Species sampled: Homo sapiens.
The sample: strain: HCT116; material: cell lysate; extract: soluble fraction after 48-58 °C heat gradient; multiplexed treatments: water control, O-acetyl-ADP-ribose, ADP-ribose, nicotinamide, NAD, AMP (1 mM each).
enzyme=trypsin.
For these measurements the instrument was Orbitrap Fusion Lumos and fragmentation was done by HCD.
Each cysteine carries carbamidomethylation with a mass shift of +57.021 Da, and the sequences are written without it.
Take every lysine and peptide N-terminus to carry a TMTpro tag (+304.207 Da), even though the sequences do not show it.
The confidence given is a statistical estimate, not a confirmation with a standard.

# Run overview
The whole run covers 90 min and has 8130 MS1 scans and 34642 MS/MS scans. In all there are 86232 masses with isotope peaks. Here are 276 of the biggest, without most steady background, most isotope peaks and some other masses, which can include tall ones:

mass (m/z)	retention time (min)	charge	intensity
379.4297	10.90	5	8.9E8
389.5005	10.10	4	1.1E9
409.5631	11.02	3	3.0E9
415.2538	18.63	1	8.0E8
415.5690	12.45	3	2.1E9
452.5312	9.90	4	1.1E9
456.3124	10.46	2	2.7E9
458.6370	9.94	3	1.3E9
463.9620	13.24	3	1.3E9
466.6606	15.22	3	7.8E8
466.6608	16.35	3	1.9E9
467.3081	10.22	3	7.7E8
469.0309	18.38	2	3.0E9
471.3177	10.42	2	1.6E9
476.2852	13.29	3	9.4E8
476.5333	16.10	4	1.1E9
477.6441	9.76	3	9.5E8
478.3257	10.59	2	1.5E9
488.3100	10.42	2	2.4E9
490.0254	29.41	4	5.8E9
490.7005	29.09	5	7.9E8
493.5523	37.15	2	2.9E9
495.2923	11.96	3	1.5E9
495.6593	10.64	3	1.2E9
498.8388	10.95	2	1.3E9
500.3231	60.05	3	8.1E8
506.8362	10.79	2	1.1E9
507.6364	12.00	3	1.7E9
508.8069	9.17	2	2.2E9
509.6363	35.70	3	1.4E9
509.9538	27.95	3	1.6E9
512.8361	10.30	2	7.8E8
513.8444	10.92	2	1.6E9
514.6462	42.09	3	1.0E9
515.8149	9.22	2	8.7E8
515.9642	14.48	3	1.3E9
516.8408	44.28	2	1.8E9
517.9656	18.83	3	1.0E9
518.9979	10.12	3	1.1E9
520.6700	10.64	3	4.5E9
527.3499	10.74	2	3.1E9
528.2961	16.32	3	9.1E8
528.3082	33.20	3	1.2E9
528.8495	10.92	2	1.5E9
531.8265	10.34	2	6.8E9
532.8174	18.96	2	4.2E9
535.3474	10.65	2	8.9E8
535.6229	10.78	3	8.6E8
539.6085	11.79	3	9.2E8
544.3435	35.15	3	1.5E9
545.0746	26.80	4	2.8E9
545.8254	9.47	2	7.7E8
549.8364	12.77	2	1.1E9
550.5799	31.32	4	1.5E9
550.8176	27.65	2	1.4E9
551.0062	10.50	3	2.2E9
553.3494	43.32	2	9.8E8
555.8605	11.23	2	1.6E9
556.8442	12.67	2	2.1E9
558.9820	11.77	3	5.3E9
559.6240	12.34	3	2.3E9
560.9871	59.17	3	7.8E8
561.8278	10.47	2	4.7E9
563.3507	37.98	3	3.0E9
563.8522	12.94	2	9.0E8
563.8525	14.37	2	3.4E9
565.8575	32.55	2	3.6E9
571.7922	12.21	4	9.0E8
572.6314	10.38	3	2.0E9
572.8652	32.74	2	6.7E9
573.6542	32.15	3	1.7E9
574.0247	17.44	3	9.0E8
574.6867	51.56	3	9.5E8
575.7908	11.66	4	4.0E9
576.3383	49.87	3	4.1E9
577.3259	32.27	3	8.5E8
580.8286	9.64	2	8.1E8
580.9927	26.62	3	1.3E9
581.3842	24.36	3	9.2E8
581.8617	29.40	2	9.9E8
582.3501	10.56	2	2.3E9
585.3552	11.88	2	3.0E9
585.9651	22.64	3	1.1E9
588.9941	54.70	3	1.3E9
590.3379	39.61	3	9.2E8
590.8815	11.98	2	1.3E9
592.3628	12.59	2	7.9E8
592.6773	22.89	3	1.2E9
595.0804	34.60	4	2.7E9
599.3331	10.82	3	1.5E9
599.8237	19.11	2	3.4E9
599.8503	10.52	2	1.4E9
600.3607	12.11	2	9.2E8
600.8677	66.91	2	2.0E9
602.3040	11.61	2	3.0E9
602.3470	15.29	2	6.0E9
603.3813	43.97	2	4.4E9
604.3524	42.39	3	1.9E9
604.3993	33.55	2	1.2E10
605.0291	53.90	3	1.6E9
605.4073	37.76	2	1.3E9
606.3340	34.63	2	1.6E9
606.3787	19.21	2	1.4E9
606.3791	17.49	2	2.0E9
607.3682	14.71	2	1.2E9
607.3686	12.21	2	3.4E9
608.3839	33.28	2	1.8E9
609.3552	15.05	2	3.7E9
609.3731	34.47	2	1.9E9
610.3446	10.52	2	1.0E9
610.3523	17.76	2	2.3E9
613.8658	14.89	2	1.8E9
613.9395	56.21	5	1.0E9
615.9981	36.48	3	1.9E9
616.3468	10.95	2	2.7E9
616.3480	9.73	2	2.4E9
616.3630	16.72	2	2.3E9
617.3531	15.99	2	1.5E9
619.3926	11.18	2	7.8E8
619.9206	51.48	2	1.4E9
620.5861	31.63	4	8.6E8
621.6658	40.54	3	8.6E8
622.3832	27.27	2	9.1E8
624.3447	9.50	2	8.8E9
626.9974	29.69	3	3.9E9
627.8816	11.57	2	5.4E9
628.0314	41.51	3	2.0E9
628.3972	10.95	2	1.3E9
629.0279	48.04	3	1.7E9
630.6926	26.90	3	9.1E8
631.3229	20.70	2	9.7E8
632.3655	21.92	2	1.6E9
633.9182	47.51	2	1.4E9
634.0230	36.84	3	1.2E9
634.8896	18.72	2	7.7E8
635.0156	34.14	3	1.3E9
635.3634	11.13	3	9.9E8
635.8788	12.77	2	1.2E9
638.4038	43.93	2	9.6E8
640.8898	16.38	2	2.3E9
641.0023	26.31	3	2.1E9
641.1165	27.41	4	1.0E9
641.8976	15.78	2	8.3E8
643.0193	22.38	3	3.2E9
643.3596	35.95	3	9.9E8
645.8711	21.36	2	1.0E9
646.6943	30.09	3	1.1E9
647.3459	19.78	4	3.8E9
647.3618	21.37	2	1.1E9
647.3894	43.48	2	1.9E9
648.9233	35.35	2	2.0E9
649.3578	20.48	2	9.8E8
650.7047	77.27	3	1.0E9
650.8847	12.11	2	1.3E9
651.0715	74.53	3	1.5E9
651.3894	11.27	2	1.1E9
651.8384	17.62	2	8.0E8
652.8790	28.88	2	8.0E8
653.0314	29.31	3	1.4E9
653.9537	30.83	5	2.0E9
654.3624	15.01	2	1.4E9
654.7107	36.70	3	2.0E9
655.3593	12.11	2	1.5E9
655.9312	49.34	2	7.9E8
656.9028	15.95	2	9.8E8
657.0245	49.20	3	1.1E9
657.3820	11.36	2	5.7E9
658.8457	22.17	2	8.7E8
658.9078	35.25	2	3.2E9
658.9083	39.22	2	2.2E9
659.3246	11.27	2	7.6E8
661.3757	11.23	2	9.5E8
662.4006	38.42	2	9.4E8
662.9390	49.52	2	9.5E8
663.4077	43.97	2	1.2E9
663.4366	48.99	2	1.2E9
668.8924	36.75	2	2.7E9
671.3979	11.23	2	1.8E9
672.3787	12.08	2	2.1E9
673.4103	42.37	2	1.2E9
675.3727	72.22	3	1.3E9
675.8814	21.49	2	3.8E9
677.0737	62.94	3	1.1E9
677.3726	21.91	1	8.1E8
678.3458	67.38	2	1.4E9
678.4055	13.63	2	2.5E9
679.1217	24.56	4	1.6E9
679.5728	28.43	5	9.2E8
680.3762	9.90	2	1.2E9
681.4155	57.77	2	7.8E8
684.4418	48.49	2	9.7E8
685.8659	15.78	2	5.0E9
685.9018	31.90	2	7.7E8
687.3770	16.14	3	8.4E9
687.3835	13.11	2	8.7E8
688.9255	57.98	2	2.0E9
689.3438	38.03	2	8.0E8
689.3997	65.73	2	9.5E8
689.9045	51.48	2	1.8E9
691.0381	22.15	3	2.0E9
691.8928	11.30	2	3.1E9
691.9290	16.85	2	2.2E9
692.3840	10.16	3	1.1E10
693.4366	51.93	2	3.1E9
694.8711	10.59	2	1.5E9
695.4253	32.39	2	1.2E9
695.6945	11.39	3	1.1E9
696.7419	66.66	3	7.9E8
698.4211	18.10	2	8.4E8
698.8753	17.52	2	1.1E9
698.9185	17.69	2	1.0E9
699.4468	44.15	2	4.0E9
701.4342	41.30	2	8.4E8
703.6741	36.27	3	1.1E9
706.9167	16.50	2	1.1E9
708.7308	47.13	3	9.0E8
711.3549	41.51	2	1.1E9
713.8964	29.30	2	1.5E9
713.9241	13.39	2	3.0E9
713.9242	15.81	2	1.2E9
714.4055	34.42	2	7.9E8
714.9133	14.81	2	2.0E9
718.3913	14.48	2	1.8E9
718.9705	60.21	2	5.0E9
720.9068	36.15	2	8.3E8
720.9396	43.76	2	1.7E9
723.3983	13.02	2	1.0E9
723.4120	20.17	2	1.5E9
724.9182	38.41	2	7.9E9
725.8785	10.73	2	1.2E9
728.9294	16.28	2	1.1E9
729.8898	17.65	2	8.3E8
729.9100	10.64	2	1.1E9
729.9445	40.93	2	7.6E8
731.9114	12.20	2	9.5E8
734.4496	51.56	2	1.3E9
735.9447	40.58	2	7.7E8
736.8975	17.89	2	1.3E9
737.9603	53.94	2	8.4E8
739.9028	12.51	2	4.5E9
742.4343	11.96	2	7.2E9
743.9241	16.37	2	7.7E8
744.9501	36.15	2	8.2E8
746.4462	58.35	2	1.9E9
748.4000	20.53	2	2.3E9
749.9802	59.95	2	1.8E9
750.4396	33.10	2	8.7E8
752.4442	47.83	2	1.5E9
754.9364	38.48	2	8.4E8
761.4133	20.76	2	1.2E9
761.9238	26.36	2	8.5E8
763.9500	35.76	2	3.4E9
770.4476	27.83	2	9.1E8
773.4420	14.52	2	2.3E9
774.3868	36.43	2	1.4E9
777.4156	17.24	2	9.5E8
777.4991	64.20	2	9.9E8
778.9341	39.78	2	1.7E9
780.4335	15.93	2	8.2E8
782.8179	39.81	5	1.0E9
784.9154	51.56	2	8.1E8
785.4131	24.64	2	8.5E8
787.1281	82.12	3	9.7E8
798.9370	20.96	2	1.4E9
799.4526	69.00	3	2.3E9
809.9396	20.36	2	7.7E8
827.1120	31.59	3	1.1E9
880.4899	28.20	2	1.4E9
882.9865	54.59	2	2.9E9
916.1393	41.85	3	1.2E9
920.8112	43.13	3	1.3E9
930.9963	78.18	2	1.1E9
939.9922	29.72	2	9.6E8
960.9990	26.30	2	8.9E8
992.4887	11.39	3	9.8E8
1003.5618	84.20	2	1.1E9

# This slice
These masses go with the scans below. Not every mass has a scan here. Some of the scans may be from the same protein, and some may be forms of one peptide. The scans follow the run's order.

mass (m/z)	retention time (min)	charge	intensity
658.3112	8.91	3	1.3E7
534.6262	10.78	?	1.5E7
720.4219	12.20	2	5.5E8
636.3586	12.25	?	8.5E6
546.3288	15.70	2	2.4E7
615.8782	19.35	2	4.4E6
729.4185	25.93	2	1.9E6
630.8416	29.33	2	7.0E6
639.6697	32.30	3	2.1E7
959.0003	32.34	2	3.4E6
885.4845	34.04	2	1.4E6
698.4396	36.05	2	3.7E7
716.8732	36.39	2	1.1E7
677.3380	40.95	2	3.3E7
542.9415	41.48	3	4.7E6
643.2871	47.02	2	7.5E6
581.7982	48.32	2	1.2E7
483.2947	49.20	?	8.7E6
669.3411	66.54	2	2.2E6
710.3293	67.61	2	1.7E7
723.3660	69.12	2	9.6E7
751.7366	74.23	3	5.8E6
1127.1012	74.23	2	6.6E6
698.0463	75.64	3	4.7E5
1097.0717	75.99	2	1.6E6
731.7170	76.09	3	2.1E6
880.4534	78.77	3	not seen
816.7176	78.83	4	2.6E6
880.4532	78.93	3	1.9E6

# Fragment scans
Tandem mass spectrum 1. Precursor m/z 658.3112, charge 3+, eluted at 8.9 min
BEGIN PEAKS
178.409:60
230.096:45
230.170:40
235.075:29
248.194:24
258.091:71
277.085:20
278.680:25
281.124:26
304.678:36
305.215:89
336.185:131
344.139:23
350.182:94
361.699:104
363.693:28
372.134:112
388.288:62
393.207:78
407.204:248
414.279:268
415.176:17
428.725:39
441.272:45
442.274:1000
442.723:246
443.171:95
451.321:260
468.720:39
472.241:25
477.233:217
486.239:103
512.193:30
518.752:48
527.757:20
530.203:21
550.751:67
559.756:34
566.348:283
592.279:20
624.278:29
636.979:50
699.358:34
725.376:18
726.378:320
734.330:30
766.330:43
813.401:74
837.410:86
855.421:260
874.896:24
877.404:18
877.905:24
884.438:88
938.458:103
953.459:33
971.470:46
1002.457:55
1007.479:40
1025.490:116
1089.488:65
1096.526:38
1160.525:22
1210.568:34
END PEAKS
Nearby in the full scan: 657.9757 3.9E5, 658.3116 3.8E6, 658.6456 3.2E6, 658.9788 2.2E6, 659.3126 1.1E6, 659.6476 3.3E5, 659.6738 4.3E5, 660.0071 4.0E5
Proposed peptide: HPCNASM[+15.9949]ECDK
Confidence in the match: near certain, 99%
Matched peaks:
internal PC-CO	230.096
internal SM[+15.9949]	235.075
internal PC	258.091
internal M[+15.9949]E	277.085
intact tag	305.215
b3²⁺	350.182
y3²⁺	363.693
internal PCN	372.134
b4²⁺	407.204
a1	414.279
b1	442.274
b5²⁺	442.723
internal PCNA	443.171
y1	451.321
b6-H2O²⁺	477.233
b6²⁺	486.239
internal PCNAS	530.203
b7-H2O²⁺	550.751
b7²⁺	559.756
y2	566.348
b8²⁺	624.278
parent-CH4SO³⁺	636.979
b3	699.358
y3	726.378
y10-CH4SO²⁺	734.330
y10²⁺	766.330
b4	813.401
y4-H2O	837.410
y4	855.421
b5	884.438
y5-CH4SO	938.458
b6-H2O	953.459
b6	971.470
y5	1002.457
y6-CH4SO	1025.490
y6	1089.488
y7-CH4SO	1096.526
y7	1160.525
y8-CH4SO	1210.568

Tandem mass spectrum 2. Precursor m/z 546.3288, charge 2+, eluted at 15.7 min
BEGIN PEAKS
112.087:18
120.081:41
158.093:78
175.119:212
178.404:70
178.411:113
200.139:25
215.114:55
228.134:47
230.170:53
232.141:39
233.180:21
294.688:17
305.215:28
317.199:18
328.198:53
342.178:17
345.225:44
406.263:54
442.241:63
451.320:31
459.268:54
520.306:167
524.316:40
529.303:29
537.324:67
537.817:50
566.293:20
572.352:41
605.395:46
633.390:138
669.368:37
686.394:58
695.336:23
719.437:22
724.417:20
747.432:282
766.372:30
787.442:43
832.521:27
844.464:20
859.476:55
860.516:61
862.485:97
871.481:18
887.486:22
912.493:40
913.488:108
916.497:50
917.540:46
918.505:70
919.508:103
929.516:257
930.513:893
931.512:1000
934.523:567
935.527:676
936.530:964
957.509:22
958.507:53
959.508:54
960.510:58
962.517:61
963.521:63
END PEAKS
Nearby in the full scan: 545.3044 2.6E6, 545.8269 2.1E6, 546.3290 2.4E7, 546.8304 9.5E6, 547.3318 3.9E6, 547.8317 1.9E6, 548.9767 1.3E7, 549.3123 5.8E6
Proposed peptide: TNLNLGR
Confidence in the match: near certain, 99%
Matched peaks:
immonium R-NH3	112.087
y1-NH3	158.093
y1	175.119
y2-NH3	215.114
y2	232.141
intact tag	305.215
y3-NH3	328.198
internal NLN	342.178
y3	345.225
b1	406.263
y4-NH3	442.241
y4	459.268
b2	520.306
parent-H2O²⁺	537.324
parent-NH3²⁺	537.817
y5	572.352
a3	605.395
b3	633.390
y6-NH3	669.368
y6	686.394
a4	719.437
b4	747.432
a5	832.521
b5	860.516
b6	917.540

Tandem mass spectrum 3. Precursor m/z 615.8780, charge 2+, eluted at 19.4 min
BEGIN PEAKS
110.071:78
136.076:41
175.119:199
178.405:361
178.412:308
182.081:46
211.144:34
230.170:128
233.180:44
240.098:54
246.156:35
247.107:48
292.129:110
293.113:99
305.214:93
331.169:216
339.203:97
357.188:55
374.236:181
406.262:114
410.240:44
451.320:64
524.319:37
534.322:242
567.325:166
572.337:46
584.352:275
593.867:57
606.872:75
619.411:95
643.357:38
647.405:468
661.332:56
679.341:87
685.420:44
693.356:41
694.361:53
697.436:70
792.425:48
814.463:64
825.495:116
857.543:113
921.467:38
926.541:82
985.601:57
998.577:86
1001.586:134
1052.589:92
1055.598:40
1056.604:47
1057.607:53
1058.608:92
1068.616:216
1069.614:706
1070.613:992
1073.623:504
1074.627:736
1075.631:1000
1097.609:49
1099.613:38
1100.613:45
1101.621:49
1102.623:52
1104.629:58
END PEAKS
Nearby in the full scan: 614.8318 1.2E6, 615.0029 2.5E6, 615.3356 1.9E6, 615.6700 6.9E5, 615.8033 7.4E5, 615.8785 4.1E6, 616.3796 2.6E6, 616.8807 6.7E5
Proposed peptide: TQIPLQAR
Confidence in the match: near certain, 99%
Matched peaks:
y1	175.119
y2	246.156
intact tag	305.214
internal QIP	339.203
y3-NH3	357.188
b1	406.262
internal PLQA	410.240
b2	534.322
y5-NH3	567.325
y5	584.352
parent-H2O²⁺	606.872
a3	619.411
b3	647.405
y6	697.436
y7	825.495
b5	857.543
b6	985.601

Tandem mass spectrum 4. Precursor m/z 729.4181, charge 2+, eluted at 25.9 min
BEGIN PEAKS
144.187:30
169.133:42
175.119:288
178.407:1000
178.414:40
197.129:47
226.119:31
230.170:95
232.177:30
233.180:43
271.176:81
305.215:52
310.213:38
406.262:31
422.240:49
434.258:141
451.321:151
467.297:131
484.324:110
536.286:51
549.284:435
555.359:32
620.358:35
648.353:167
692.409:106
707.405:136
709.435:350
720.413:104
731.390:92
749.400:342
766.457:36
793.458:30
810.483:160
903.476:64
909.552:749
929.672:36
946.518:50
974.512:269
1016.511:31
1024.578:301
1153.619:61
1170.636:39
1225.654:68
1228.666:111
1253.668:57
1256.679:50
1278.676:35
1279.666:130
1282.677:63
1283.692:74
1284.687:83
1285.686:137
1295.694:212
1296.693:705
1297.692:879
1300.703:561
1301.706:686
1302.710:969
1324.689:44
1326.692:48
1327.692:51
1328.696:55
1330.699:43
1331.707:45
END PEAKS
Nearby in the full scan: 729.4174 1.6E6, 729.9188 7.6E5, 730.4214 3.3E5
Proposed peptide: EDVTPGAPVLR
Confidence in the match: near certain, 99%
Matched peaks:
y1	175.119
internal PGA	226.119
y2-NH3	271.176
intact tag	305.215
internal PVL	310.213
a1	406.262
internal PGAPV	422.240
b1	434.258
y4-NH3	467.297
y4	484.324
b2	549.284
y5	555.359
a3	620.358
b3	648.353
y7-NH3	692.409
y7	709.435
parent-H2O²⁺	720.413
b4-H2O	731.390
b4	749.400
y8-NH3	793.458
y8	810.483
b6	903.476
y9	909.552
a7	946.518
b7	974.512
y10	1024.578
b9	1170.636

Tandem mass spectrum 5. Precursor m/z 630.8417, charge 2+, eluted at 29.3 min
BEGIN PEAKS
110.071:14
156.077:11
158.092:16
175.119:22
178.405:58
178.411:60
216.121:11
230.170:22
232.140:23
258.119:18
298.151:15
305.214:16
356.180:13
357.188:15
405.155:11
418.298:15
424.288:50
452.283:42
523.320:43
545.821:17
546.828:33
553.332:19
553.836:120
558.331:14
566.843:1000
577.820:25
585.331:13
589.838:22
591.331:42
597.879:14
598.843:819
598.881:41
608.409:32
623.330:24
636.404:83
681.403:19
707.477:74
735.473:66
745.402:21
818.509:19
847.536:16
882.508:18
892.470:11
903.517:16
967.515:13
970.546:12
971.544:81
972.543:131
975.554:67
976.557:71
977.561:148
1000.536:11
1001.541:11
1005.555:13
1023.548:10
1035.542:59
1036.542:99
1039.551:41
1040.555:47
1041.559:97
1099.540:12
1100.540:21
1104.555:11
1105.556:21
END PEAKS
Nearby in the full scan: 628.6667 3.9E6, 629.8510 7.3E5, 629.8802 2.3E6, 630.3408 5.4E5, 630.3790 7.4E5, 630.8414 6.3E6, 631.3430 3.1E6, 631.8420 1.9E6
Proposed peptide: FAIVM[+15.9949]M[+15.9949]GR
Confidence in the match: very likely, 90%
Matched peaks:
y1-NH3	158.092
y1	175.119
y2	232.140
intact tag	305.214
a1	424.288
b1	452.283
b2	523.320
parent-CH4SO²⁺	598.843
a3	608.409
b3	636.404
a4	707.477
b4	735.473
y7-CH4SO	745.402
b5-CH4SO	818.509
b5	882.508

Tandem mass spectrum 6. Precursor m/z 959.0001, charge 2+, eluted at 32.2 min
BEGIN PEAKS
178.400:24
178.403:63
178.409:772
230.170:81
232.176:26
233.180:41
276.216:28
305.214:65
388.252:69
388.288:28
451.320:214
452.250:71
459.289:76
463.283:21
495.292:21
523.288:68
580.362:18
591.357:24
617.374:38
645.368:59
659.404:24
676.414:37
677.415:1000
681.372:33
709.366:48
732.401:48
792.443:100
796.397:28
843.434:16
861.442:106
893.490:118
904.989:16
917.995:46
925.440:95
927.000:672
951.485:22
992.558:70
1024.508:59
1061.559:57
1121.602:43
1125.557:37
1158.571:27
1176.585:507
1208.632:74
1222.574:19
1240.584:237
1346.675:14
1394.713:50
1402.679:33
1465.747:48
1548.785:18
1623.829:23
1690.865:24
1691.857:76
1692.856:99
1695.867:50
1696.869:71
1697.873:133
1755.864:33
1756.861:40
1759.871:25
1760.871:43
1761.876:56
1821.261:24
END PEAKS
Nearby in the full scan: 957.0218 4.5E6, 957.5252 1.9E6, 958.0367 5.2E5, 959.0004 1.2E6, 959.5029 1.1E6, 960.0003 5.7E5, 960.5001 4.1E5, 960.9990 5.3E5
Proposed peptide: M[+15.9949]AWSEVTDPEK
Confidence in the match: near certain, 99%
Matched peaks:
intact tag	305.214
y1	451.320
b1	452.250
b2-CH4SO	459.289
a2	495.292
b2	523.288
y2	580.362
b3-CH4SO	645.368
y3-H2O	659.404
y3	677.415
a3	681.372
b3	709.366
b4-CH4SO	732.401
y4	792.443
b4	796.397
b5-CH4SO	861.442
y5	893.490
b5	925.440
parent-CH4SO²⁺	927.000
y6	992.558
b6	1024.508
b7-CH4SO	1061.559
y7	1121.602
b7	1125.557
b8-CH4SO	1176.585
y8	1208.632
b8-H2O	1222.574
b8	1240.584
y9	1394.713
b10-CH4SO	1402.679
y10	1465.747

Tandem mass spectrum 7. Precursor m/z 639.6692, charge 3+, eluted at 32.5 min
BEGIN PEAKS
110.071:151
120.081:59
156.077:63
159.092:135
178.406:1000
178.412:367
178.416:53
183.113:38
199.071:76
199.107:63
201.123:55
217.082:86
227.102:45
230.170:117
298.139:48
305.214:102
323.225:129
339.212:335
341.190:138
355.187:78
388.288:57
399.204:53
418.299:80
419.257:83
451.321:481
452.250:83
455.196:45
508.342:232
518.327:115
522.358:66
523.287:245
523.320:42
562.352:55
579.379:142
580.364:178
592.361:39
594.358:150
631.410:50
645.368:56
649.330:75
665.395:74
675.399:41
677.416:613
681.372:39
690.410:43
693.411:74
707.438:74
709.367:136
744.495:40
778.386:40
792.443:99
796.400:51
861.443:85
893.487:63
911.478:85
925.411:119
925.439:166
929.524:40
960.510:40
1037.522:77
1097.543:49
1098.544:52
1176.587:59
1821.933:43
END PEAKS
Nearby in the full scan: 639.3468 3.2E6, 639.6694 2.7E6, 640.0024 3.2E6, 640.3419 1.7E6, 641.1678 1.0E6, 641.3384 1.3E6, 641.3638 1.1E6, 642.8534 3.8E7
Same neutral mass as scan 6, in a different charge state and at about the same time. The peaks in common include scan 6's b3, b4, b5, y1, y2, y3, y4 and y5.
Proposed peptide: M[+15.9949]AWSEVTDPEK
Confidence in the match: near certain, 99%
Matched peaks:
immonium W	159.092
intact tag	305.214
y3²⁺	339.212
y1	451.321
b1	452.250
b2	523.287
y2-H2O	562.352
y2	580.364
b3-CH4SO	645.368
y3	677.416
a3	681.372
b3	709.367
b4-H2O	778.386
y4	792.443
b4	796.400
b5-CH4SO	861.443
y5	893.487
b5	925.439
b6-CH4SO	960.510
b8-CH4SO	1176.587

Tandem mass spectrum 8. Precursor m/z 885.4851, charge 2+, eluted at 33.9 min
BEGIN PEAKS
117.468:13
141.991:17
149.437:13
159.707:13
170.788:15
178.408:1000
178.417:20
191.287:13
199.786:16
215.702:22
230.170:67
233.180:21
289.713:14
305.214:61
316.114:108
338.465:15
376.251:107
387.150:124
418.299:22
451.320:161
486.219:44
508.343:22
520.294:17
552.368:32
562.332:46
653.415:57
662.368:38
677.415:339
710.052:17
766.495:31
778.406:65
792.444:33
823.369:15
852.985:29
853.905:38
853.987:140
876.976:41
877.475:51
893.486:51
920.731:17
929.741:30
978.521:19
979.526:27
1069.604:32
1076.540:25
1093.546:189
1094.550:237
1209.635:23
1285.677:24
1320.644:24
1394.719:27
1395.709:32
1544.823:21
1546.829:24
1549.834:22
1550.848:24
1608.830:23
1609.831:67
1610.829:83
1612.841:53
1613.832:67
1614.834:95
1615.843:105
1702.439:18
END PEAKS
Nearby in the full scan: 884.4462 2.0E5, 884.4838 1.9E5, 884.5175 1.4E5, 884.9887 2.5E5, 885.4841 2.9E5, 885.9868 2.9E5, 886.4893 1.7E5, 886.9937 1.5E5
Against scan 6, the neutral mass is about 147.03 Da lighter. Shared peaks include scan 6's y1, y3, y4, y5 and y9. Moved by the same mass: scan 6's b2 to 376.251 (b1 here), b3 to 562.332 (b2 here), b5 to 778.406 (b4 here), b6 to 877.475 (b5 here), b7 to 978.521 (b6 here).
Proposed peptide: AWSEVTDPEK
Confidence in the match: near certain, 99%
Matched peaks:
intact tag	305.214
b1	376.251
y1	451.320
b2	562.332
y3	677.415
b4	778.406
y4	792.444
parent-NH3²⁺	876.976
b5	877.475
y5	893.486
b6	978.521
b7	1093.546
b7 isotope	1094.550
y9	1394.719

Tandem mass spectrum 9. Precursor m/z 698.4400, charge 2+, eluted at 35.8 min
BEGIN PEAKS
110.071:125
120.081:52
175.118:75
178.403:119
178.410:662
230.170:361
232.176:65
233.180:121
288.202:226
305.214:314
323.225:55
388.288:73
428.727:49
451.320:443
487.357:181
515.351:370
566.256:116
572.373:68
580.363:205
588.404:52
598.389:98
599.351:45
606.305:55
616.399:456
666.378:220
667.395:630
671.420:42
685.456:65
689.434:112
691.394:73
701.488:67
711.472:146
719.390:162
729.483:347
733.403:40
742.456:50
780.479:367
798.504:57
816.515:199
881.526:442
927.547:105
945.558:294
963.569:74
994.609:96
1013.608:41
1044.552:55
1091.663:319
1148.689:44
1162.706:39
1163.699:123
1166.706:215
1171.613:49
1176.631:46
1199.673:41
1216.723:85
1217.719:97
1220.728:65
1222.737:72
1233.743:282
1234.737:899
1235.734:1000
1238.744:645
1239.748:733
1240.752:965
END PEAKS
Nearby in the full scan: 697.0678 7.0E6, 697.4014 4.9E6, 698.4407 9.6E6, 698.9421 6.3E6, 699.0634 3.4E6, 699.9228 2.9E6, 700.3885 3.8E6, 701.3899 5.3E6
Proposed peptide: PLTLSEK
Confidence in the match: very likely, 90%
Matched peaks:
intact tag	305.214
y1	451.320
a2	487.357
b2	515.351
y2	580.363
a3	588.404
b3-H2O	598.389
b3	616.399
y3	667.395
parent-H2O²⁺	689.434
a4	701.488
b4-H2O	711.472
b4	729.483
y4	780.479
b5-H2O	798.504
b5	816.515
y5	881.526
b6-H2O	927.547
b6	945.558
y6	994.609

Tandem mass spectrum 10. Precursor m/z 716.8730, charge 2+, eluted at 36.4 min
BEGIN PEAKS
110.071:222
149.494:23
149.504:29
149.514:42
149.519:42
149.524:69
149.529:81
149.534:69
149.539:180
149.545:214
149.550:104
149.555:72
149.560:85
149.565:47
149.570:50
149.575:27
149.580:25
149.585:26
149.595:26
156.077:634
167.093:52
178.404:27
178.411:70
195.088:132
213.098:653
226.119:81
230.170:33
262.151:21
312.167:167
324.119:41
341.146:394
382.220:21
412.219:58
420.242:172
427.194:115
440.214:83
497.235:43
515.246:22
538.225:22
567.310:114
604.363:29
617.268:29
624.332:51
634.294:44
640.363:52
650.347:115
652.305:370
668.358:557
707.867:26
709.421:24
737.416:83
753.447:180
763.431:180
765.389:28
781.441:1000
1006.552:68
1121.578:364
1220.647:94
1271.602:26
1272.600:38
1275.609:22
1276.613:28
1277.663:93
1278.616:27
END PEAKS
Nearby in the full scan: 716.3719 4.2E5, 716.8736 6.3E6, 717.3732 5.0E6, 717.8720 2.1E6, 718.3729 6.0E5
Proposed peptide: DFTLPQDVGH
Confidence in the match: near certain, 99%
Matched peaks:
immonium H	110.071
y1	156.077
y2-H2O	195.088
y2	213.098
internal PQ	226.119
y3	312.167
internal PQD	341.146
b1	420.242
y4	427.194
internal PQDV	440.214
internal PQDVG	497.235
y5-NH3	538.225
b2	567.310
y6-H2O	634.294
a3	640.363
b3-H2O	650.347
y6	652.305
b3	668.358
parent-H2O²⁺	707.867
a4	753.447
b4-H2O	763.431
y7	765.389
b4	781.441
b6	1006.552
b7	1121.578
b8	1220.647
b9	1277.663

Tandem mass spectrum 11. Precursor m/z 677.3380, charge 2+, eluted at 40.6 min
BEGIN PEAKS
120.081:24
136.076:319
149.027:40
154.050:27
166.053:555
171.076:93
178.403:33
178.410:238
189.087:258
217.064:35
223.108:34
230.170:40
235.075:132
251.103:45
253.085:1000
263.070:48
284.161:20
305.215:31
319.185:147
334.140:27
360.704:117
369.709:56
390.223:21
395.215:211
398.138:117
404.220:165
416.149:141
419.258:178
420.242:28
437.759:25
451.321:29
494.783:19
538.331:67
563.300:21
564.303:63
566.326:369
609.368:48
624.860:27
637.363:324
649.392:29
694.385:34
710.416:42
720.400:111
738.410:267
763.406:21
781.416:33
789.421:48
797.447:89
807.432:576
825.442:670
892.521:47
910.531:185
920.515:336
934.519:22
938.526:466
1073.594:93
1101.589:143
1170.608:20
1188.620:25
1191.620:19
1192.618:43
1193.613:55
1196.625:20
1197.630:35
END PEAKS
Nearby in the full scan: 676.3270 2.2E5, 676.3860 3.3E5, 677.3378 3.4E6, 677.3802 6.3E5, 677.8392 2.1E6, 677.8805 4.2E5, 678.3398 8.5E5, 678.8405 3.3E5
Proposed peptide: NFATSLYSM[+15.9949]
Confidence in the match: near certain, 99%
Matched peaks:
immonium F	120.081
immonium Y	136.076
y1	166.053
y2-CH4SO	189.087
internal YS-CO	223.108
y2-H2O	235.075
internal YS	251.103
y2	253.085
intact tag	305.215
y3-H2O	398.138
y3	416.149
b1	419.258
a2	538.331
b2	566.326
a3	609.368
b3	637.363
a4	710.416
b4-H2O	720.400
b4	738.410
a5	797.447
b5-H2O	807.432
b5	825.442
a6	910.531
b6-H2O	920.515
b6	938.526
a7	1073.594
b7	1101.589
b8-H2O	1170.608
b8	1188.620

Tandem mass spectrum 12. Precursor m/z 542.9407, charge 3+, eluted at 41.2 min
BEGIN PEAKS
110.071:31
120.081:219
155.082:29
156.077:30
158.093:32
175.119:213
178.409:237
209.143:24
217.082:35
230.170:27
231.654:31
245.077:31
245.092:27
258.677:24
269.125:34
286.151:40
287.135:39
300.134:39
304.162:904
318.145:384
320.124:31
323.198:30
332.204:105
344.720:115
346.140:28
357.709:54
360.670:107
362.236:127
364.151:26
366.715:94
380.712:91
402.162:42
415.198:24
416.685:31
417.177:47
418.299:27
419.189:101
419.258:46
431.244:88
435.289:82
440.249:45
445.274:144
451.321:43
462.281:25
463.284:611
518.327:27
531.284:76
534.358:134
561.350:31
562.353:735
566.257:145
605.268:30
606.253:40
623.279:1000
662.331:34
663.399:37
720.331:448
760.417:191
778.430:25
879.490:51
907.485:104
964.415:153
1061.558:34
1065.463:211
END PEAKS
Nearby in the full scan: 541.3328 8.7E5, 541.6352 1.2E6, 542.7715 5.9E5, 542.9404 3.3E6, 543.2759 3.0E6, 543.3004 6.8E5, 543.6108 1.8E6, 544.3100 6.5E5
Proposed peptide: GTVTD[-18.0106]FPGFDER
Confidence in the match: very likely, 90%
Matched peaks:
immonium F	120.081
internal PG	155.082
y1-NH3	158.093
y1	175.119
internal DE-CO	217.082
internal DE	245.077
internal D[-18.0106]F	245.092
y2-H2O	286.151
y2-NH3	287.135
y2	304.162
internal GFD	320.124
internal TD[-18.0106]F	346.140
y6²⁺	360.670
b1	362.236
y3-NH3	402.162
internal PGFD	417.177
y3	419.189
a2	435.289
b2-H2O	445.274
b2	463.284
a3	534.358
b3	562.353
y4	566.257
y5-H2O	605.268
y5-NH3	606.253
y5	623.279
b4	663.399
y6	720.331
b5	760.417
a6	879.490
b6	907.485
y8	964.415
b8	1061.558
y9	1065.463

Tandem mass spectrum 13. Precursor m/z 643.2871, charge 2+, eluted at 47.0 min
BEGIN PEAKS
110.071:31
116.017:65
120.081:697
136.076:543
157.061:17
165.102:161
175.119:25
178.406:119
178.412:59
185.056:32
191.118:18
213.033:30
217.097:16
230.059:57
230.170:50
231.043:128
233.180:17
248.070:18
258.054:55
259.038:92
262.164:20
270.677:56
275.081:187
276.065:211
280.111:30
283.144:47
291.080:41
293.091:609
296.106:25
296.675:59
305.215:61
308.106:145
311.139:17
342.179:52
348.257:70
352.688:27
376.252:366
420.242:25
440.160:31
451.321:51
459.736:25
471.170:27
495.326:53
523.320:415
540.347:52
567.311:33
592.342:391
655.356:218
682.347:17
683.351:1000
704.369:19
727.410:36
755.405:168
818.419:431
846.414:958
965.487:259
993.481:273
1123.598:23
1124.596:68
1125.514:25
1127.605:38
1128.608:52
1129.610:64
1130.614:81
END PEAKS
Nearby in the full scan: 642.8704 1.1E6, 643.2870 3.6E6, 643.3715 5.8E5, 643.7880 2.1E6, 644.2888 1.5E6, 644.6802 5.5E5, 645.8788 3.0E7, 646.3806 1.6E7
Proposed peptide: AFCYFCN
Confidence in the match: very likely, 90%
Matched peaks:
immonium F	120.081
immonium Y	136.076
y2-H2O	275.081
y2-NH3	276.065
internal FC-CO	280.111
internal YF-CO	283.144
y2	293.091
intact tag	305.215
internal FC	308.106
internal YF	311.139
a1	348.257
b1	376.252
y3	440.160
internal FCY	471.170
a2	495.326
b2	523.320
a3	655.356
b3	683.351
a4	818.419
b4	846.414
a5	965.487
b5	993.481

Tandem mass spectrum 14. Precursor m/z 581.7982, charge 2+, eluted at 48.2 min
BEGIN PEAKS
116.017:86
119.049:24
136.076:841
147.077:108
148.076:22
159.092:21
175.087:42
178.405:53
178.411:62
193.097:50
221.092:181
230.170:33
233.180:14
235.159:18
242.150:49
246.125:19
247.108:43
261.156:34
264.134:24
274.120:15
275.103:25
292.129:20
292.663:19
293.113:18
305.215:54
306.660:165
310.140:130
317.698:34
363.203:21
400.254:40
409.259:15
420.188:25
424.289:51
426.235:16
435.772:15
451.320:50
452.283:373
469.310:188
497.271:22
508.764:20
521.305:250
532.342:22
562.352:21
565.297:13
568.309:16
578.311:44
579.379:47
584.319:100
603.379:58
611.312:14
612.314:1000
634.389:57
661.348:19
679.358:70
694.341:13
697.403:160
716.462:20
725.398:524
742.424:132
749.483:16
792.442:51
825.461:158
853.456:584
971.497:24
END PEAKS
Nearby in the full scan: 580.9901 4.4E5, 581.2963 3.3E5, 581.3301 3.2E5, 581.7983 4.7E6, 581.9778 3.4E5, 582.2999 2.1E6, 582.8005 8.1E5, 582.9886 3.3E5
Proposed peptide: FCLQYGA
Confidence in the match: very likely, 95%
Matched peaks:
immonium Y	136.076
y2	147.077
internal YG-CO	193.097
internal YG	221.092
internal LQ	242.150
internal CL-CO	246.125
internal CL	274.120
y3-H2O	292.129
intact tag	305.215
y3	310.140
y4-H2O	420.188
a1	424.289
b1	452.283
a2	584.319
b2	612.314
a3	697.403
b3	725.398
a4	825.461
b4	853.456

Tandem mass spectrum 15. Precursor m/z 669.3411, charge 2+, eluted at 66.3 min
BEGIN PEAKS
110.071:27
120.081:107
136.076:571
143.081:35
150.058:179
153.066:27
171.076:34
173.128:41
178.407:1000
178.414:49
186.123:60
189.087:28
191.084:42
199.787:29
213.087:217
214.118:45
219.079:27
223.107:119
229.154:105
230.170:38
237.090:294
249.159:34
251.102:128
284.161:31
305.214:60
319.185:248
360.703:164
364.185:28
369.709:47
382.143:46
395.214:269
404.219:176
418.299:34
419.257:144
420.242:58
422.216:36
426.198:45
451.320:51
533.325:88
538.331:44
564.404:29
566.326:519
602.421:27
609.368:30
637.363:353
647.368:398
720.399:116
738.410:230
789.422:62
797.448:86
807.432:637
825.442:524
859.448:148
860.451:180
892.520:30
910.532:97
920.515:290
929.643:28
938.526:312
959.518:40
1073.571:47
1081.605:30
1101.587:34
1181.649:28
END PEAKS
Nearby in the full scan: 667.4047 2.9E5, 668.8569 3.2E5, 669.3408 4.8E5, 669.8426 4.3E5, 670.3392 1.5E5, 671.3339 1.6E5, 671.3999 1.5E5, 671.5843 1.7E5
Relative to scan 11, the neutral mass is about 15.99 Da lighter. Shared peaks include that scan's b1, b2, b3, b4, b5, b6 and b7. Moved by the same mass: scan 11's y1 to 150.058, y2 to 237.090.
Proposed peptide: NFATSLYSM
Confidence in the match: near certain, 99%
Matched peaks:
immonium F	120.081
immonium Y	136.076
y1	150.058
internal TS-H2O	171.076
internal TS	189.087
y2-H2O	219.079
internal YS-CO	223.107
y2	237.090
internal YS	251.102
intact tag	305.214
internal SLY	364.185
y3-H2O	382.143
b1	419.257
a2	538.331
b2	566.326
a3	609.368
b3	637.363
b4-H2O	720.399
b4	738.410
a5	797.448
b5-H2O	807.432
b5	825.442
a6	910.532
b6-H2O	920.515
b6	938.526
b7	1101.587

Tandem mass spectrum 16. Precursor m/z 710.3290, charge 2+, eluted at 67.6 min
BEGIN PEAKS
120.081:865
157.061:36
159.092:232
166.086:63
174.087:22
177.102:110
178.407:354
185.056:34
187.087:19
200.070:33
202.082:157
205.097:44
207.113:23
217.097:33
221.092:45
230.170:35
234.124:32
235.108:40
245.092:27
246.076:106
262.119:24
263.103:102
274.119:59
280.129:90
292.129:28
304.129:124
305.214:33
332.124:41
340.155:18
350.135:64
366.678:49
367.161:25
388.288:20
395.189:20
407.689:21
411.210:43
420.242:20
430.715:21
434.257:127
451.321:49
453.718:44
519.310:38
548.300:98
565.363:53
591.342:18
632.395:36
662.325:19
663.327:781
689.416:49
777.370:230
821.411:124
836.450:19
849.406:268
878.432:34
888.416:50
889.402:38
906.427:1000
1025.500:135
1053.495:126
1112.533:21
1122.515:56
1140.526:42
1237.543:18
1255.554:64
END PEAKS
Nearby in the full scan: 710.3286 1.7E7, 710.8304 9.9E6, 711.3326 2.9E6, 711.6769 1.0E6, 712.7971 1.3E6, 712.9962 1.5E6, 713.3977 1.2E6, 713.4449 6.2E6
Proposed peptide: ENDWGFSNF
Confidence in the match: near certain, 99%
Matched peaks:
immonium F	120.081
immonium W	159.092
y1	166.086
internal SN-CO	174.087
internal GF-CO	177.102
internal SN	202.082
internal GF	205.097
internal FS-CO	207.113
internal FS-H2O	217.097
internal FS	235.108
y2-H2O	262.119
y2-NH3	263.103
internal GFS-H2O	274.119
y2	280.129
internal GFS	292.129
intact tag	305.214
y3-NH3	350.135
y3	367.161
b1	434.257
b2	548.300
b3	663.327
a4	821.411
b4	849.406
a5	878.432
b5-H2O	888.416
b5-NH3	889.402
b5	906.427
a6	1025.500
b6	1053.495
a7	1112.533
b7-H2O	1122.515
b7	1140.526
b8-NH3	1237.543

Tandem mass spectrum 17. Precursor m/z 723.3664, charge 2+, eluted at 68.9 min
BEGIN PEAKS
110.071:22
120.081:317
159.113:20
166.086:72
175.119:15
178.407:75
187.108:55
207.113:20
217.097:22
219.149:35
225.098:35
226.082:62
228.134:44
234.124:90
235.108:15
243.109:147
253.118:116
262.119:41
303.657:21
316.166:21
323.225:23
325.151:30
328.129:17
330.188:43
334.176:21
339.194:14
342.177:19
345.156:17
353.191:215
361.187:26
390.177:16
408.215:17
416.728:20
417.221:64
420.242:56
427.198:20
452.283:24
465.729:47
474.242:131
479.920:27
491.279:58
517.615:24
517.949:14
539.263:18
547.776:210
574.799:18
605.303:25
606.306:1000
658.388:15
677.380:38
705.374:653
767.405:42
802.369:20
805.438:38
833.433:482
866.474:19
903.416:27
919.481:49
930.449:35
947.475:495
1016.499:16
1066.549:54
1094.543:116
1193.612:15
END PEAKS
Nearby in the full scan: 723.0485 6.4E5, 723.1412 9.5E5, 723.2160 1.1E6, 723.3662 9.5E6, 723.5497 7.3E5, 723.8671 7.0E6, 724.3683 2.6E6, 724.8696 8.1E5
Proposed peptide: DADVQNFVSF
Confidence in the match: near certain, 99%
Matched peaks:
immonium F	120.081
internal VS-CO	159.113
y1	166.086
internal VS	187.108
internal VQ	228.134
internal NF-CO	234.124
y2-H2O	235.108
internal QN	243.109
y2	253.118
internal NF	262.119
y3-H2O	334.176
internal VQN	342.177
internal NFV	361.187
internal QNF	390.177
b1	420.242
b2	491.279
b3	606.306
a4	677.380
b4	705.374
a5	805.438
b5	833.433
a6	919.481
b6-NH3	930.449
b6	947.475
a7	1066.549
b7	1094.543
b8	1193.612

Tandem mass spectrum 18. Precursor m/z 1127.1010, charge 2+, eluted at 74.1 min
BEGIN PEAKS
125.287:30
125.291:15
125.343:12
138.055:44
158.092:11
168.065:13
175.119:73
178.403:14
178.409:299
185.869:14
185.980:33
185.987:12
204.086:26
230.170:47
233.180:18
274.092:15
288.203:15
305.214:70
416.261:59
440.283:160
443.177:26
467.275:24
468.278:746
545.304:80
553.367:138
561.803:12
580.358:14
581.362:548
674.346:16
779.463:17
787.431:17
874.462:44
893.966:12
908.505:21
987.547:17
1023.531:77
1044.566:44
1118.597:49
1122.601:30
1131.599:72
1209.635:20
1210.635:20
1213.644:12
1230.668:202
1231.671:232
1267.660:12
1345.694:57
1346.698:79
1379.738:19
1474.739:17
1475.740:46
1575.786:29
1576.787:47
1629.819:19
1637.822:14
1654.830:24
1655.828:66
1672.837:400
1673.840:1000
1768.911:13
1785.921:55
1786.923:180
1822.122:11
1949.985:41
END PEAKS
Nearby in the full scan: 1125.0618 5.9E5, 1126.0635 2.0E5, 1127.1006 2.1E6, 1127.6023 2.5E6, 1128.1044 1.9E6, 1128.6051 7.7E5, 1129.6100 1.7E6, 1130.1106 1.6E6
Proposed peptide: YIPTEDVSGLSLEEQLR
Confidence in the match: near certain, 99%
Matched peaks:
y1-NH3	158.092
y1	175.119
y2	288.203
intact tag	305.214
y3	416.261
a1	440.283
internal PTED	443.177
b1	468.278
y4	545.304
a2	553.367
b2	581.362
y5	674.346
b4	779.463
y6	787.431
y7	874.462
b5	908.505
y8	987.547
b6	1023.531
y9	1044.566
parent-NH3²⁺	1118.597
b7	1122.601
y10	1131.599
b8	1209.635
b8 isotope	1210.635
y11-NH3	1213.644
y11	1230.668
y11 isotope	1231.671
y12	1345.694
y12 isotope	1346.698
b10	1379.738
y13	1474.739
y14	1575.786
y14 isotope	1576.787
y15-H2O	1654.830
y15	1672.837
y16-NH3	1768.911
y16	1785.921

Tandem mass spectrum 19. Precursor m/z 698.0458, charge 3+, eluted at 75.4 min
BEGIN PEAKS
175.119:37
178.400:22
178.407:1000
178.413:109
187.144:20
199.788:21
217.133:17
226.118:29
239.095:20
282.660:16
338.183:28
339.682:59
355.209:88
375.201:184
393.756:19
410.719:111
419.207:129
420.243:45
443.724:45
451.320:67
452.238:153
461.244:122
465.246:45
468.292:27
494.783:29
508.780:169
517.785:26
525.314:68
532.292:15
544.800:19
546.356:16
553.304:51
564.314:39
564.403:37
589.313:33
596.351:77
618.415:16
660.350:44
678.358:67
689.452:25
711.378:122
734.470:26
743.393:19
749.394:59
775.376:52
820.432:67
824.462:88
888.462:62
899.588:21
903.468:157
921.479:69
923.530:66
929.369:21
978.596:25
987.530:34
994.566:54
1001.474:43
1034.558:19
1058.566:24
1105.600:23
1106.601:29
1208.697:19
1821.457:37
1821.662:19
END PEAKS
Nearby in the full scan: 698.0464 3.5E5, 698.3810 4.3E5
Proposed peptide: CVNAATLAVLDAGIPM[+15.9949]R
Confidence in the match: near certain, 98%
Matched peaks:
y1	175.119
y3-CH4SO	355.209
y3	419.207
b1	465.246
y4-CH4SO	468.292
y5-CH4SO	525.314
y4	532.292
b2	564.314
y5	589.313
y6-CH4SO	596.351
y6	660.350
b3	678.358
y7-CH4SO	711.378
b4	749.394
y7	775.376
b5	820.432
y8-CH4SO	824.462
y8	888.462
b6-H2O	903.468
b6	921.479
y9-CH4SO	923.530
y9	987.530
y10-CH4SO	994.566
b7	1034.558
y10	1058.566
b8	1105.600
b8 isotope	1106.601
y12-CH4SO	1208.697

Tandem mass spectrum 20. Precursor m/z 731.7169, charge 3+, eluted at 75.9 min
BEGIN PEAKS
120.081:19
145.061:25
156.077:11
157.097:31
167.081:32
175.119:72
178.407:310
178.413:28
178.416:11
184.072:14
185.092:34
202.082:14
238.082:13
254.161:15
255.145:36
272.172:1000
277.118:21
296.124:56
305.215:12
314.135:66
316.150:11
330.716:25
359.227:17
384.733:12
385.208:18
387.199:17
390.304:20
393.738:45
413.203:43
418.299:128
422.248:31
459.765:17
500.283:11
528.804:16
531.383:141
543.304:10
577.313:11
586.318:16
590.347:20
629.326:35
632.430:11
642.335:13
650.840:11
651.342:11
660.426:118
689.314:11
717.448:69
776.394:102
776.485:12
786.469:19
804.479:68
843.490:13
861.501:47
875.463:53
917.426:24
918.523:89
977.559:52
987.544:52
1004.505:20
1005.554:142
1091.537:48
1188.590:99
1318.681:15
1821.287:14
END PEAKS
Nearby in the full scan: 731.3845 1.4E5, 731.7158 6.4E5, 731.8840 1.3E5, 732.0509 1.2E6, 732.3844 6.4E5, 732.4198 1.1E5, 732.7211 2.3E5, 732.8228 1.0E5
Proposed peptide: LLEGSGGSPSEVFEIDPR
Confidence in the match: near certain, 99%
Matched peaks:
immonium F	120.081
internal GS	145.061
internal SP-CO	157.097
internal SP-H2O	167.081
y1	175.119
internal GSG-H2O	184.072
internal SP	185.092
internal GSG	202.082
y2-H2O	254.161
y2-NH3	255.145
y2	272.172
internal FE	277.118
internal PSE-H2O	296.124
intact tag	305.215
internal PSE	314.135
internal SEV	316.150
y3	387.199
a1	390.304
internal PSEV	413.203
b1	418.299
y4	500.283
b2	531.383
y5	629.326
a3	632.430
b3	660.426
internal PSEVFE	689.314
b4	717.448
y6	776.394
a5	776.485
b5-H2O	786.469
b5	804.479
b6-H2O	843.490
b6	861.501
y7	875.463
b7	918.523
a8	977.559
b8-H2O	987.544
y8	1004.505
b8	1005.554
y9	1091.537
y10	1188.590
b11	1318.681

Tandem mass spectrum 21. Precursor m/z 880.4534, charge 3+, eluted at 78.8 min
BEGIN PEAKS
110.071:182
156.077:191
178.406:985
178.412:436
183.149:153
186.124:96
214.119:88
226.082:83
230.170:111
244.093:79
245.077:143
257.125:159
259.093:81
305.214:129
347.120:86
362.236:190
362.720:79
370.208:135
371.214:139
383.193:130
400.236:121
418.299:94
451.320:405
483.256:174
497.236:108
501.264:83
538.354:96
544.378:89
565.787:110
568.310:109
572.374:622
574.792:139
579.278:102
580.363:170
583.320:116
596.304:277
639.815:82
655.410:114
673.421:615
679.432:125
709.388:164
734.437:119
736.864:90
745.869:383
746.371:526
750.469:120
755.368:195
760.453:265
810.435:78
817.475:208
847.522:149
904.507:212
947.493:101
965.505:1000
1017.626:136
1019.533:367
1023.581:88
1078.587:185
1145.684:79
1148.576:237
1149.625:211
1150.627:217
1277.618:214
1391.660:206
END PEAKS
Proposed peptide: GPLTSGSDEENVALPLGDNVLTH
Confidence in the match: near certain, 99%
Matched peaks:
immonium H	110.071
y1	156.077
internal NV-CO	186.124
internal NV	214.119
internal EN-H2O	226.082
internal EN	244.093
internal DE	245.077
y2	257.125
internal EE	259.093
intact tag	305.214
internal SGSD	347.120
b1	362.236
y3	370.208
internal PLGD	383.193
y9²⁺	483.256
internal PLGDN	497.236
a3	544.378
b3	572.374
y5	583.320
internal PLGDNV	596.304
b4-H2O	655.410
b4	673.421
y7	755.368
b5	760.453
b6	817.475
b7	904.507
y9-H2O	947.493
y9	965.505
b8	1019.533
y10	1078.587
b9	1148.576
y11	1149.625
y11 isotope	1150.627
b10	1277.618
b11	1391.660

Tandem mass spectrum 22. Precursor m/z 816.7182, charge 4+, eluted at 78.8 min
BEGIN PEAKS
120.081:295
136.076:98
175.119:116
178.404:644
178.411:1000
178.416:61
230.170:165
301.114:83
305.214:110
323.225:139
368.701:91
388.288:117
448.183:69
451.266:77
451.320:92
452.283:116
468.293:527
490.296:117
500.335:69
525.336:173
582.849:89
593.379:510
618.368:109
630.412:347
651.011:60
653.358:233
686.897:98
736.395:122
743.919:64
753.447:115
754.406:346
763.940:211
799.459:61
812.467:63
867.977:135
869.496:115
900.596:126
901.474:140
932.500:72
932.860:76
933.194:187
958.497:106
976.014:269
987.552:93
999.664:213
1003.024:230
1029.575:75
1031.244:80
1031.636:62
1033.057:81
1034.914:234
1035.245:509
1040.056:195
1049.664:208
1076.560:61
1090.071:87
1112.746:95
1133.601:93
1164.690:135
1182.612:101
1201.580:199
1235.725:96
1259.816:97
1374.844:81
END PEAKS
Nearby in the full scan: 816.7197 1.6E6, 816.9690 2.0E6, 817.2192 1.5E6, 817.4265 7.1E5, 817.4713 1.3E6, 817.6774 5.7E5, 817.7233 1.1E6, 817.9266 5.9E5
Proposed peptide: FTTVKPEDAYEDFIVKPPVR
Confidence in the match: near certain, 99%
Matched peaks:
immonium F	120.081
immonium Y	136.076
y1	175.119
intact tag	305.214
y4-NH3	451.266
b1	452.283
y4	468.293
y6²⁺	500.335
a2	525.336
b5²⁺	593.379
y8²⁺	630.412
b4	753.447
b8²⁺	763.940
b9²⁺	799.459
parent-NH3⁴⁺	812.467
y12²⁺	869.496
y5	900.596
b16³⁺	932.860
b16³⁺ isotope	933.194
y6	999.664
b12²⁺	1003.024
y15²⁺	1040.056
b13²⁺	1076.560
y7	1112.746
y8	1259.816
y9	1374.844

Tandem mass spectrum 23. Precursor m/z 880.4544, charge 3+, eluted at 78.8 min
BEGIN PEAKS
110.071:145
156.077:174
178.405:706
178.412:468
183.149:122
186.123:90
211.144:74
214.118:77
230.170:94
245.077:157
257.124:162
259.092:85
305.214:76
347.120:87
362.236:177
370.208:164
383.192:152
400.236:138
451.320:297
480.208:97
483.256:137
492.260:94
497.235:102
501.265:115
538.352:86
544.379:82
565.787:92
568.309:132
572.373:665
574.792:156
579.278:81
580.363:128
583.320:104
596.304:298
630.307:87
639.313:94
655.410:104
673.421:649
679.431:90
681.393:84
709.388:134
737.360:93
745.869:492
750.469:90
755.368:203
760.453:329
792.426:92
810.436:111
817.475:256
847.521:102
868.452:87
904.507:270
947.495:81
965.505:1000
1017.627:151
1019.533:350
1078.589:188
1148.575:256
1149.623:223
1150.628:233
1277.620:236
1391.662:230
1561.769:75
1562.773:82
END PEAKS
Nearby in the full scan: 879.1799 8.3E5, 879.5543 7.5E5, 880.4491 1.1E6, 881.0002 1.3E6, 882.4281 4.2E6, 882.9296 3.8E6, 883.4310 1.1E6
The same precursor as scan 21 and at about the same time. The peaks in common include scan 21's y2, y3, y5, y7, y9, y9²⁺, y10 and y11.
Proposed peptide: GPLTSGSDEENVALPLGDNVLTH
Confidence in the match: near certain, 99%
Matched peaks:
immonium H	110.071
y1	156.077
internal PL-CO	183.149
internal NV-CO	186.123
internal PL	211.144
internal NV	214.118
internal DE	245.077
y2	257.124
internal EE	259.092
intact tag	305.214
internal SGSD	347.120
b1	362.236
y3	370.208
internal PLGD	383.192
y9²⁺	483.256
internal PLGDN	497.235
a3	544.379
b3	572.373
y5	583.320
internal PLGDNV	596.304
b4-H2O	655.410
b4	673.421
y7-H2O	737.360
y7	755.368
b5	760.453
b6	817.475
y8	868.452
b7	904.507
y9-H2O	947.495
y9	965.505
b8	1019.533
y10	1078.589
b9	1148.575
y11	1149.623
y11 isotope	1150.628
b10	1277.620
b11	1391.662
b13	1561.769
b13 isotope	1562.773

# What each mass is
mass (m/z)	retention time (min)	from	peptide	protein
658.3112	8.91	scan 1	HPCNASM[+15.9949]ECDK	ZNF330
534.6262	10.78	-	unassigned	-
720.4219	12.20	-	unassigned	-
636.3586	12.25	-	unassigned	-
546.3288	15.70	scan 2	TNLNLGR	ZNF330
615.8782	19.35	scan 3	TQIPLQAR	BIRC2
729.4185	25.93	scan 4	EDVTPGAPVLR	CELSR2
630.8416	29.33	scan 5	FAIVM[+15.9949]M[+15.9949]GR	USP7
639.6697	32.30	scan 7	M[+15.9949]AWSEVTDPEK	USP7
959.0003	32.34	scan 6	M[+15.9949]AWSEVTDPEK	USP7
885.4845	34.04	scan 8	AWSEVTDPEK	USP7
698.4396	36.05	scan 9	PLTLSEK	-
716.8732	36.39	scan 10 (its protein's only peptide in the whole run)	DFTLPQDVGH	TSEN54 (rests on one peptide)
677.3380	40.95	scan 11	NFATSLYSM[+15.9949]	ANXA5
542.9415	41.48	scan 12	GTVTD[-18.0106]FPGFDER	ANXA5
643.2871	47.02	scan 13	AFCYFCN	ZNF330
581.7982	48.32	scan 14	FCLQYGA	DYNC1LI2 (or a close relative)
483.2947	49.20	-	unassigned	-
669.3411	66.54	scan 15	NFATSLYSM	ANXA5
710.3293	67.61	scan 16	ENDWGFSNF	USP7
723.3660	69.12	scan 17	DADVQNFVSF	ECI1
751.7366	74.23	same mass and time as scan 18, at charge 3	YIPTEDVSGLSLEEQLR	BIRC2
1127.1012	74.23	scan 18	YIPTEDVSGLSLEEQLR	BIRC2
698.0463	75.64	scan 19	CVNAATLAVLDAGIPM[+15.9949]R	EXOSC4
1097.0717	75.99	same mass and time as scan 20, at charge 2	LLEGSGGSPSEVFEIDPR	CELSR2
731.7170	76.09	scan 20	LLEGSGGSPSEVFEIDPR	CELSR2
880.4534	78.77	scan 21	GPLTSGSDEENVALPLGDNVLTH	DYNC1LI2
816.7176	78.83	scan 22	FTTVKPEDAYEDFIVKPPVR	DYNC1LI2
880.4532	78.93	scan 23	GPLTSGSDEENVALPLGDNVLTH	DYNC1LI2

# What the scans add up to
- Scans 1, 2 and 13: 3 peptides of Zinc finger protein 330 (ZNF330, Q9Y3S2). These scans cover residues 34-44, 53-59 and 300-306 of its 320 residues.
- Scans 3 and 18: 2 peptides of Baculoviral IAP repeat-containing protein 2 (BIRC2, Q13490). These scans cover residues 500-507 and 547-563 of its 618 residues.
- Scans 4 and 20: 2 peptides of Cadherin EGF LAG seven-pass G-type receptor 2 (CELSR2, Q9HCU4). These scans cover residues 328-345 and 410-420 of its 2923 residues.
- Scans 5, 6, 7, 8 and 16: 4 peptides of Ubiquitin carboxyl-terminal hydrolase 7 (USP7, Q93009). These scans cover residues 162-181 and 1040-1047 of its 1102 residues.
- Scans 11, 12 and 15: 2 peptides of Annexin A5 (ANXA5, P08758). These scans cover residues 7-18 and 291-299 of its 320 residues.
- Scans 14, 21, 22 and 23: 3 peptides of Cytoplasmic dynein 1 light intermediate chain 2 (DYNC1LI2, O43237). These scans cover residues 199-221, 261-267 and 327-346 of its 492 residues. 1 of the peptides could also come from a close relative.